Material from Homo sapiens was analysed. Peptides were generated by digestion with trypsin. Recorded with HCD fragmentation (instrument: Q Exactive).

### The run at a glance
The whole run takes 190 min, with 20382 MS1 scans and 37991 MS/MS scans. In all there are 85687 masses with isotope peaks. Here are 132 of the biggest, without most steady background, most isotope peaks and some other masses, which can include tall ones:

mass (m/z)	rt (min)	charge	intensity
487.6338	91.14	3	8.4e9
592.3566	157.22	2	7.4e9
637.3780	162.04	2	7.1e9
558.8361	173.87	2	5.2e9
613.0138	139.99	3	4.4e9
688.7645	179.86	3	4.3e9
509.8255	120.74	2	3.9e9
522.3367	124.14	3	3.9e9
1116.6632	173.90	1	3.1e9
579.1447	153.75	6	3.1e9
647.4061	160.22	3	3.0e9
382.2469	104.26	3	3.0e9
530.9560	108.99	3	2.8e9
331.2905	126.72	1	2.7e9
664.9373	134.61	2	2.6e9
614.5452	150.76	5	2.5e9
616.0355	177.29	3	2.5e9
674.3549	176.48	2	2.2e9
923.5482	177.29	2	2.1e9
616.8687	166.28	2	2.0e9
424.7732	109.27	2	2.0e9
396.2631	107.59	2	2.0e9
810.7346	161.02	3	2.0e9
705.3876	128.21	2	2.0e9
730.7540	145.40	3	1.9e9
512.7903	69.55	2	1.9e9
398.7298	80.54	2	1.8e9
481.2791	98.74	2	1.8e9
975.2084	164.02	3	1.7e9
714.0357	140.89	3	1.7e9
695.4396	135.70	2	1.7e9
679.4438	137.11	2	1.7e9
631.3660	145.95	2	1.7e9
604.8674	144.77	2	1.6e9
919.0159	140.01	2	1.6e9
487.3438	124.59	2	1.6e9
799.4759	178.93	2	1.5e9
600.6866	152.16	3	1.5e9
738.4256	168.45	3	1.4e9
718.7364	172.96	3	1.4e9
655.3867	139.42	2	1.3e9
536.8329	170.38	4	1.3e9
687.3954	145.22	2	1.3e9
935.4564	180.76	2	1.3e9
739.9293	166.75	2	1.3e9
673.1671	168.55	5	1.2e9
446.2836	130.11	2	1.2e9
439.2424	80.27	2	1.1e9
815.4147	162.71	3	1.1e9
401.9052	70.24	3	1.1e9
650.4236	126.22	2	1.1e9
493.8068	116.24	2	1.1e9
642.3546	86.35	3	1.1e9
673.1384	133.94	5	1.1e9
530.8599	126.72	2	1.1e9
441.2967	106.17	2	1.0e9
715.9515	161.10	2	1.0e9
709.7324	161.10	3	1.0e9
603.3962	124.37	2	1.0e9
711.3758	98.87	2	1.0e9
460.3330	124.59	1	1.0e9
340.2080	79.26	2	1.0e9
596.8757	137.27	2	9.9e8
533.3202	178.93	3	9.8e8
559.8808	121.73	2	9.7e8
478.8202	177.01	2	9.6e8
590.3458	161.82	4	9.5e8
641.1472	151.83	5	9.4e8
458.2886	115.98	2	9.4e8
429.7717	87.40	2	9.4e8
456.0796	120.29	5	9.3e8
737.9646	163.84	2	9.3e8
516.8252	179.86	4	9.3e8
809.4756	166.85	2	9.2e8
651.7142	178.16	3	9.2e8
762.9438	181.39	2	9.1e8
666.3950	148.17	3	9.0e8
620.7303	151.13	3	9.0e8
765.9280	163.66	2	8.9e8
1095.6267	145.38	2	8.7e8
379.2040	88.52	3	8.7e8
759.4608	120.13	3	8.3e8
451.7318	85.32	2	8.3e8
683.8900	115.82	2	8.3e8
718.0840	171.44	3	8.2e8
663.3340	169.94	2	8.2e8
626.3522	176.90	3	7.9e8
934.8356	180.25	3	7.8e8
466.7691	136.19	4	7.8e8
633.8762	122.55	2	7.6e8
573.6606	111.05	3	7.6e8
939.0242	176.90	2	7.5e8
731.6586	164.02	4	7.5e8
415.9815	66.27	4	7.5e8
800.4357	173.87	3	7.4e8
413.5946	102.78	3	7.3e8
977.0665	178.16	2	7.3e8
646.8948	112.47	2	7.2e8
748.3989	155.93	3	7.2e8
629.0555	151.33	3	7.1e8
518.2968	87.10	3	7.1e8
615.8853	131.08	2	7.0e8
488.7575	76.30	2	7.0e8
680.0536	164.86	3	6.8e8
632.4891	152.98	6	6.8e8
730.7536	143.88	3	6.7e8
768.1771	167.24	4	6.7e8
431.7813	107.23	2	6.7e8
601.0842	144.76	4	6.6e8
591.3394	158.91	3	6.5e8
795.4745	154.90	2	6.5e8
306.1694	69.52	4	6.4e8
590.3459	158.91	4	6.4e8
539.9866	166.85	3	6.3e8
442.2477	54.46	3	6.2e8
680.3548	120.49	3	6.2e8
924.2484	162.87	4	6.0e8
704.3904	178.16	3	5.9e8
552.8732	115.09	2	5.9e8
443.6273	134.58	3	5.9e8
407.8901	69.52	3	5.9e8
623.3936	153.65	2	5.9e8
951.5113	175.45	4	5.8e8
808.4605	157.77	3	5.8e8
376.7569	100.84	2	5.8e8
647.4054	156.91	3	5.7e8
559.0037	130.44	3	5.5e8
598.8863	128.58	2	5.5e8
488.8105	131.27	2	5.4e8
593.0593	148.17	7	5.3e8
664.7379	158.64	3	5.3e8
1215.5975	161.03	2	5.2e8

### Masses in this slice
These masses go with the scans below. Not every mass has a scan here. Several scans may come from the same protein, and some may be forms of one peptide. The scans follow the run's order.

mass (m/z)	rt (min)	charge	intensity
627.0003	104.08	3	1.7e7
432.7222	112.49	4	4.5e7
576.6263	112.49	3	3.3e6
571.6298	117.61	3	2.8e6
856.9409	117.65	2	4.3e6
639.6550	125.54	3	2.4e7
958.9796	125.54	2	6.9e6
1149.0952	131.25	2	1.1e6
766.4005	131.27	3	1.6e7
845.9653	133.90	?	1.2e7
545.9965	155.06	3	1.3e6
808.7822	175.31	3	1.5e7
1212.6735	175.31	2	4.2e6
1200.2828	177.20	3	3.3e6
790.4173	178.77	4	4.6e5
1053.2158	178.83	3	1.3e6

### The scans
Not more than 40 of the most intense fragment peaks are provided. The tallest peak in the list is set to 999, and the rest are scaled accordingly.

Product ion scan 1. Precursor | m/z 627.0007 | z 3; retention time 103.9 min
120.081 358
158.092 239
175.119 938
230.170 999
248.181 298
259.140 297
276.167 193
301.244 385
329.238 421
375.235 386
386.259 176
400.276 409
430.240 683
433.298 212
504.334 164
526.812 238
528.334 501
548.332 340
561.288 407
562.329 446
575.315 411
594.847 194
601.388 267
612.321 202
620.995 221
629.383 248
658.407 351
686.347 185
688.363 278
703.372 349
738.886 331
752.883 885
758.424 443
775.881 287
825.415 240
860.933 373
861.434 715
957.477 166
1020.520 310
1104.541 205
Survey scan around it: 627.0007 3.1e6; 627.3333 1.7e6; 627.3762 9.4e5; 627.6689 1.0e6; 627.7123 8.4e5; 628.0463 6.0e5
Top hit: [TMT6plex]-VAQTEFDRQAEVTR
Match probability: 0.99
From: Endophilin-B2 (SH3GLB2, Q9NR46)
Explained peaks: {"immonium F": 120.081, "y1-NH3": 158.092, "y1": 175.119, "cleaved tag": 230.170, "y2-NH3": 259.140, "y2": 276.167, "a1": 301.244, "b1": 329.238, "y3": 375.235, "b2": 400.276, "y7 2+": 430.240, "b3": 528.334, "y9 2+": 561.288, "y5": 575.315, "a4": 601.388, "p-H2O 3+": 620.995, "b4": 629.383, "y6-NH3": 686.347, "b10 2+": 688.363, "y6": 703.372, "b11 2+": 752.883, "b5": 758.424, "y13 2+": 775.881, "y8-NH3": 957.477, "b7": 1020.520, "y9-NH3": 1104.541}

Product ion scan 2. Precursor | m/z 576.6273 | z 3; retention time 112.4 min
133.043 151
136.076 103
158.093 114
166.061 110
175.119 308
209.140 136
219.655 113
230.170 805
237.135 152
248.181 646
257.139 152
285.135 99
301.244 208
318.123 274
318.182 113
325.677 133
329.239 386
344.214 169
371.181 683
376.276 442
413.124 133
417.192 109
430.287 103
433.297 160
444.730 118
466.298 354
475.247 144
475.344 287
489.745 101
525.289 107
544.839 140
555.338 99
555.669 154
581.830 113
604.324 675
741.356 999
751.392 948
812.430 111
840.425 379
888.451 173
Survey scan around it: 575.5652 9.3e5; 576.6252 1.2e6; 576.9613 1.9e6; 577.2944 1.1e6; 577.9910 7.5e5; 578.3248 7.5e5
Top hit: [TMT6plex]-VHC[Carbamidomethyl]DVHFGLVC[Carbamidomethyl]R
Match probability: 0.99
From: Mucin-5B (MUC5B, Q9HC84)
Explained peaks: {"immonium C(cam)": 133.043, "y1-NH3": 158.093, "y1": 175.119, "VH-CO internal": 209.140, "cleaved tag": 230.170, "VH internal": 237.135, "HF-CO internal": 257.139, "HF internal": 285.135, "a1": 301.244, "y2-NH3": 318.123, "FGL internal": 318.182, "b1": 329.239, "b4 2+": 371.181, "HC[Carbamidomethyl]D internal": 413.124, "y3-NH3": 417.192, "y7 2+": 444.730, "b2": 466.298, "y5": 604.324, "b4": 741.356, "y6": 751.392, "a5": 812.430, "b5": 840.425, "y7": 888.451}

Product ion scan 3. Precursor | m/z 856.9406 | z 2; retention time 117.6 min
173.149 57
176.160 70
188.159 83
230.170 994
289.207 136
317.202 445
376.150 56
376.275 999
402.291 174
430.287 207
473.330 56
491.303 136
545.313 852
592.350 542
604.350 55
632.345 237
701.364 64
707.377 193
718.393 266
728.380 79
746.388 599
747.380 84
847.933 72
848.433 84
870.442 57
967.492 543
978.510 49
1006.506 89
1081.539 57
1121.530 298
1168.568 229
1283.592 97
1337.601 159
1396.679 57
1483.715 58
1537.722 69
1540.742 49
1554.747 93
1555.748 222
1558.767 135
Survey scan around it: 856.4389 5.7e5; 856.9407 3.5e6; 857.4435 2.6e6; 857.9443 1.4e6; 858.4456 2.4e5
Top hit: [TMT6plex]-SIDSNPYDTDK[TMT6plex]
Match probability: 0.99
From: Vesicle-fusing ATPase (NSF, P46459)
Explained peaks: {"cleaved tag": 230.170, "a1": 289.207, "b1": 317.202, "PYD internal": 376.150, "y1": 376.275, "a2": 402.291, "b2": 430.287, "y2": 491.303, "b3": 545.313, "y3": 592.350, "a4": 604.350, "b4": 632.345, "y4": 707.377, "a5": 718.393, "b5-H2O": 728.380, "b5": 746.388, "p-H2O 2+": 847.933, "p-NH3 2+": 848.433, "y5": 870.442, "y6": 967.492, "a7": 978.510, "b7": 1006.506, "y7": 1081.539, "b8": 1121.530, "y8": 1168.568, "y9": 1283.592, "b10": 1337.601, "y10": 1396.679}

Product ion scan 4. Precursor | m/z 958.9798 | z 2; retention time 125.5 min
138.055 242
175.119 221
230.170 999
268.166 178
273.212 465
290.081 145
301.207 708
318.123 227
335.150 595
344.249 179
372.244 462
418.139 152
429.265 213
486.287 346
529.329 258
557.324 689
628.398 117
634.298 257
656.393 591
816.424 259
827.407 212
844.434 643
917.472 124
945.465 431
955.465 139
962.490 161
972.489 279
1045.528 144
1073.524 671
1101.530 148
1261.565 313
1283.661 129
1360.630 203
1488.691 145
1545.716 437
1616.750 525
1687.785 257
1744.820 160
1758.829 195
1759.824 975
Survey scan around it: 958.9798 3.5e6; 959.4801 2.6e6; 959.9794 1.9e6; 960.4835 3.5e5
Top hit: [TMT6plex]-AAGGAVC[Carbamidomethyl]EQPLGLEC[Carbamidomethyl]R
Match probability: 0.99
From: Mucin-5B (MUC5B, Q9HC84)
Explained peaks: {"y1": 175.119, "cleaved tag": 230.170, "PLG internal": 268.166, "a1": 273.212, "C[Carbamidomethyl]E internal": 290.081, "b1": 301.207, "y2-NH3": 318.123, "y2": 335.150, "a2": 344.249, "b2": 372.244, "C[Carbamidomethyl]EQ internal": 418.139, "b3": 429.265, "b4": 486.287, "a5": 529.329, "b5": 557.324, "a6": 628.398, "y5": 634.298, "b6": 656.393, "b7": 816.424, "y7-NH3": 827.407, "y7": 844.434, "a8": 917.472, "b8": 945.465, "y8-NH3": 955.465, "y8": 972.489, "a9": 1045.528, "b9": 1073.524, "y9": 1101.530, "y10": 1261.565, "b11": 1283.661, "y11": 1360.630, "y13": 1488.691, "y14": 1545.716, "y15": 1616.750}

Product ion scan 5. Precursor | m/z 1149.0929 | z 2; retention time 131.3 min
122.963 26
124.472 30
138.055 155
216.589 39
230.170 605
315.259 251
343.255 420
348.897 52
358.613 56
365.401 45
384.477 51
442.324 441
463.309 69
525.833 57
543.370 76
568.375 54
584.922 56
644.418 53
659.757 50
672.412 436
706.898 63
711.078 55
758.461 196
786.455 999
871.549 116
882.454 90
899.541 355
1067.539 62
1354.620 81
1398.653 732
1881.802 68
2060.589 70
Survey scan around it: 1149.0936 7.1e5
Top hit: [TMT6plex]-IVTENIPC[Carbamidomethyl]GTTGTTC[Carbamidomethyl]SK[TMT6plex]
Match probability: 0.99
From: Mucin-5B (MUC5B, Q9HC84)
Explained peaks: {"cleaved tag": 230.170, "a1": 315.259, "b1": 343.255, "b2": 442.324, "y2": 463.309, "b3": 543.370, "a4": 644.418, "b4": 672.412, "a5": 758.461, "b5": 786.455, "a6": 871.549, "y6": 882.454, "b6": 899.541, "y11": 1398.653}

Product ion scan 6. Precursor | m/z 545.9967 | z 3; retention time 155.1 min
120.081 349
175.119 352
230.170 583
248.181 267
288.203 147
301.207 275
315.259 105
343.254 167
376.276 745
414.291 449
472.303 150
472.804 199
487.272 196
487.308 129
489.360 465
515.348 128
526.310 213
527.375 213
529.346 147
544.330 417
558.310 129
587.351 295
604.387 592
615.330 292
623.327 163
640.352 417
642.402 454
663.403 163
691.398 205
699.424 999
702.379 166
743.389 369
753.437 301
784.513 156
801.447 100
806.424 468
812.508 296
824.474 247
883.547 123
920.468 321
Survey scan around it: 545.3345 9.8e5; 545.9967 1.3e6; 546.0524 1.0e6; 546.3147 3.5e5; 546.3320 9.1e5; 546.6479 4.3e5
Top hit: [TMT6plex]-ALLDGLALNTHLR
Match probability: 0.99
From: Capping protein, Arp2/3 and myosin-I linker protein 2 (CARMIL2, Q6F5E8)
Explained peaks: {"y1": 175.119, "cleaved tag": 230.170, "y2": 288.203, "b1": 301.207, "b2": 414.291, "y4": 526.310, "b3": 527.375, "y5-NH3": 623.327, "y5": 640.352, "b4": 642.402, "b5": 699.424, "y6": 753.437, "a6": 784.513, "b6": 812.508, "y7": 824.474, "b7": 883.547}
Probably co-isolated: [TMT6plex]-IGSGFDNIDIK[TMT6plex], charge 3, m/z 546.32; its peaks: y1 376.276, b3 487.308, y2 489.360, b4 544.330, y3 604.387, b5 691.398, b6 806.424, b7 920.468

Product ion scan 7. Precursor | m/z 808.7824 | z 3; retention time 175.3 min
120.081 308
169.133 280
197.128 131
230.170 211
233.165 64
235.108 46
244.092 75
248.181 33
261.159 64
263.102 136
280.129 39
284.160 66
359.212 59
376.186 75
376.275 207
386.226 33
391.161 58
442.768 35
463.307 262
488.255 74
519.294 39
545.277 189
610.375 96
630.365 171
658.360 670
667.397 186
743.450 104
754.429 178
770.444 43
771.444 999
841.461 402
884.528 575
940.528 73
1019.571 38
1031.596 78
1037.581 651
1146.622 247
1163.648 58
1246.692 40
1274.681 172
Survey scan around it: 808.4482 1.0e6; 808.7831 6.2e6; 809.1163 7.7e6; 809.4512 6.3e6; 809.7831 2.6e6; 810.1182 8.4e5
Top hit: [TMT6plex]-EEGLILFDQIPVSSGFSK[TMT6plex]
Match probability: 0.99
From: Mucin-5B (MUC5B, Q9HC84)
Explained peaks: {"immonium F": 120.081, "PV-CO internal": 169.133, "PV internal": 197.128, "cleaved tag": 230.170, "LF-CO internal": 233.165, "FS internal": 235.108, "DQ internal": 244.092, "LF internal": 261.159, "FD internal": 263.102, "PVS internal": 284.160, "b1": 359.212, "LFD internal": 376.186, "y1": 376.275, "FDQ internal": 391.161, "y2": 463.307, "b2": 488.255, "y8 2+": 519.294, "b3": 545.277, "y3": 610.375, "a4": 630.365, "b4": 658.360, "y4": 667.397, "a5": 743.450, "y5": 754.429, "b5": 771.444, "y6": 841.461, "b6": 884.528, "y7": 940.528, "y8-H2O": 1019.571, "b7": 1031.596, "y8": 1037.581, "b8": 1146.622, "a9": 1246.692, "b9": 1274.681}

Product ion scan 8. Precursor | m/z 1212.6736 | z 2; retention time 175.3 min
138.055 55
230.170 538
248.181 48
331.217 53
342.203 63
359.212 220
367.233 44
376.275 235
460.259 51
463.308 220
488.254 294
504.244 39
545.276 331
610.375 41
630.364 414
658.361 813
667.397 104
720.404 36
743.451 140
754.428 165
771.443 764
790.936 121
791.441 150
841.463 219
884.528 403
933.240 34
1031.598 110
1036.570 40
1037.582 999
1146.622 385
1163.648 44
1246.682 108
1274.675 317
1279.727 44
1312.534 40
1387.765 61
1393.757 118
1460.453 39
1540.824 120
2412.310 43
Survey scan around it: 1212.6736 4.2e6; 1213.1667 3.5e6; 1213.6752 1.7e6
Same neutral mass as scan 7, in a different charge state and at about the same time. The peaks in common include scan 7's b9, y1, y2, y3, y4, y5, y6 and y8.
Top hit: [TMT6plex]-EEGLILFDQIPVSSGFSK[TMT6plex]
Match probability: 0.99
From: Mucin-5B (MUC5B, Q9HC84)
Explained peaks: {"cleaved tag": 230.170, "a1": 331.217, "b1": 359.212, "y1": 376.275, "a2": 460.259, "y2": 463.308, "b2": 488.254, "LFDQ internal": 504.244, "b3": 545.276, "y3": 610.375, "a4": 630.364, "b4": 658.361, "y4": 667.397, "a5": 743.451, "y5": 754.428, "b5": 771.443, "y6": 841.463, "b6": 884.528, "b7": 1031.598, "y8": 1037.582, "b8": 1146.622, "a9": 1246.682, "b9": 1274.675, "b10": 1387.765, "y11": 1393.757, "y12": 1540.824}

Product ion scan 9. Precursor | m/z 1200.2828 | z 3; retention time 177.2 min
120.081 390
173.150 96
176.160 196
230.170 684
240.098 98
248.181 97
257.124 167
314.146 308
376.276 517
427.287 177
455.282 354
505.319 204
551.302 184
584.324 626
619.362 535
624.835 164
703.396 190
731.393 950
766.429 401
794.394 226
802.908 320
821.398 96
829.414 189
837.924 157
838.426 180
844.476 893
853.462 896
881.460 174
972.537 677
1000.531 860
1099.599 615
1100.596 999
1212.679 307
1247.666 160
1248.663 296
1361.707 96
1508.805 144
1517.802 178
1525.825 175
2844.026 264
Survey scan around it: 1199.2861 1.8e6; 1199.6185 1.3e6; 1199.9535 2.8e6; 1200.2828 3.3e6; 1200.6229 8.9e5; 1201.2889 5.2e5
Top hit: [TMT6plex]-M[Oxidation]AAEFIQQFNNQAFSVGQQLVFSFNEK[TMT6plex] as its M+2 isotope
Match probability: 0.85
Runners-up: none of these 0.15
From: Vesicle-fusing ATPase (NSF, P46459)
Explained peaks: {"immonium F": 120.081, "cleaved tag": 230.170, "NQA internal": 314.146, "y1": 376.276, "b3-CH4SO": 455.282, "y2": 505.319, "b4-CH4SO": 584.324, "y3": 619.362, "b5-CH4SO": 731.393, "y4": 766.429, "b6-CH4SO": 844.476, "y5": 853.462, "b7-CH4SO": 972.537, "y6": 1000.531, "y7": 1099.599, "b8-CH4SO": 1100.596, "y8": 1212.679, "b9-CH4SO": 1247.666, "b9-CH4SO isotope": 1248.663, "b10-CH4SO": 1361.707, "y11-NH3": 1508.805, "y11": 1525.825}

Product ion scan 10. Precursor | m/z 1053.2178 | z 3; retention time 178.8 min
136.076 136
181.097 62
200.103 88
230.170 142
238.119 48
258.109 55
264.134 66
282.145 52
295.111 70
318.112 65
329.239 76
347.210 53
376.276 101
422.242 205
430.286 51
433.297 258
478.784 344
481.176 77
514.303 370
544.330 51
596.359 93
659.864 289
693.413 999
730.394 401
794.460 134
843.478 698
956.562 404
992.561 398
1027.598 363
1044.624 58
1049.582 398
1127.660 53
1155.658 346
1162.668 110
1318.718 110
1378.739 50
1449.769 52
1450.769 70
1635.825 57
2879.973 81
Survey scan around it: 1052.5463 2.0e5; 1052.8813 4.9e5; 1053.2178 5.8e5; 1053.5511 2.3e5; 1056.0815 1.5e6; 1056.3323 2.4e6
Top hit: [TMT6plex]-VTNGELLAQYMADAASELGPTTPYGK[TMT6plex] as its M+2 isotope
Match probability: 0.99
From: Endophilin-B2 (SH3GLB2, Q9NR46)
Explained peaks: {"immonium Y": 136.076, "AQ internal": 200.103, "cleaved tag": 230.170, "ADA internal": 258.109, "YM internal": 295.111, "MAD internal": 318.112, "b1": 329.239, "y4 2+": 347.210, "y1": 376.276, "b2": 430.286, "y2": 433.297, "YMAD internal": 481.176, "b3": 544.330, "y3": 596.359, "y4": 693.413, "b5": 730.394, "y5": 794.460, "b6": 843.478, "b7": 956.562, "y7": 992.561, "b8": 1027.598, "y8": 1049.582, "a9": 1127.660, "b9": 1155.658, "y9": 1162.668, "b10": 1318.718, "y11": 1378.739, "b11": 1449.769, "b11 isotope": 1450.769, "b13": 1635.825}

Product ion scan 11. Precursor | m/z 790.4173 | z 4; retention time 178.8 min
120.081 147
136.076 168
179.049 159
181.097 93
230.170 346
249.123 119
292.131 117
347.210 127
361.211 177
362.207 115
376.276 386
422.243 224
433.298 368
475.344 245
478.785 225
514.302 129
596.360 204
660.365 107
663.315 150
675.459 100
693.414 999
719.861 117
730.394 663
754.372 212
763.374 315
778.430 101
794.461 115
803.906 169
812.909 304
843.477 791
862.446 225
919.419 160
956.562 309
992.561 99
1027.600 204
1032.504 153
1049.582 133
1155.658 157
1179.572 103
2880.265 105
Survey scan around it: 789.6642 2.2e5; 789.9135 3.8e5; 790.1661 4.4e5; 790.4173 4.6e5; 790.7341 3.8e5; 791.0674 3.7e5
Top hit: [TMT6plex]-VTNGELLAQYMADAASELGPTTPYGK[TMT6plex] as its M+3 isotope
Match probability: 0.90
From: Endophilin-B2 (SH3GLB2, Q9NR46)
Explained peaks: {"immonium Y": 136.076, "cleaved tag": 230.170, "QY internal": 292.131, "y4 2+": 347.210, "y1": 376.276, "y2": 433.298, "y3": 596.360, "y4": 693.414, "b5": 730.394, "y5": 794.461, "b6": 843.477, "b7": 956.562, "y7": 992.561, "b8": 1027.600, "y8": 1049.582, "b9": 1155.658}

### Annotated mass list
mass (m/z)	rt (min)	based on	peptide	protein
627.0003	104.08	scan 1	[TMT6plex]-VAQTEFDRQAEVTR	SH3GLB2
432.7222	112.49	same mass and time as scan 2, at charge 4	[TMT6plex]-VHC[Carbamidomethyl]DVHFGLVC[Carbamidomethyl]R	MUC5B
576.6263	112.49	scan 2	[TMT6plex]-VHC[Carbamidomethyl]DVHFGLVC[Carbamidomethyl]R	MUC5B
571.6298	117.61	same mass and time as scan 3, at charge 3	[TMT6plex]-SIDSNPYDTDK[TMT6plex]	NSF
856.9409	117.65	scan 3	[TMT6plex]-SIDSNPYDTDK[TMT6plex]	NSF
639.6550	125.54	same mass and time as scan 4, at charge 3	[TMT6plex]-AAGGAVC[Carbamidomethyl]EQPLGLEC[Carbamidomethyl]R	MUC5B
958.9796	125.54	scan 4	[TMT6plex]-AAGGAVC[Carbamidomethyl]EQPLGLEC[Carbamidomethyl]R	MUC5B
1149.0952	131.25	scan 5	[TMT6plex]-IVTENIPC[Carbamidomethyl]GTTGTTC[Carbamidomethyl]SK[TMT6plex]	MUC5B
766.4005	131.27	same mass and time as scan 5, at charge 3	[TMT6plex]-IVTENIPC[Carbamidomethyl]GTTGTTC[Carbamidomethyl]SK[TMT6plex]	MUC5B
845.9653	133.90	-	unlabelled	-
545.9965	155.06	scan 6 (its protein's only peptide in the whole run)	[TMT6plex]-ALLDGLALNTHLR	CARMIL2 (rests on one peptide)
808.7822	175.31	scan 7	[TMT6plex]-EEGLILFDQIPVSSGFSK[TMT6plex]	MUC5B
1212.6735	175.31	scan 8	[TMT6plex]-EEGLILFDQIPVSSGFSK[TMT6plex]	MUC5B
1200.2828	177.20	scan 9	[TMT6plex]-M[Oxidation]AAEFIQQFNNQAFSVGQQLVFSFNEK[TMT6plex] as its M+2 isotope	NSF
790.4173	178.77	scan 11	[TMT6plex]-VTNGELLAQYMADAASELGPTTPYGK[TMT6plex] as its M+3 isotope	SH3GLB2
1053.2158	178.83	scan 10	[TMT6plex]-VTNGELLAQYMADAASELGPTTPYGK[TMT6plex] as its M+2 isotope	SH3GLB2

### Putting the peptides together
- Scans 1, 10 and 11: 2 peptides of Endophilin-B2 (SH3GLB2, Q9NR46). These scans cover residues 88-113 and 223-236 of its 395 residues.
- Scans 2, 4, 5, 7 and 8: 4 peptides of Mucin-5B (MUC5B, Q9HC84). These scans cover residues 937-953, 1566-1577, 2346-2361 and 5156-5173 of its 5762 residues.
- Scans 3 and 9: 2 peptides of Vesicle-fusing ATPase (NSF, P46459). These scans cover residues 106-143 of its 744 residues.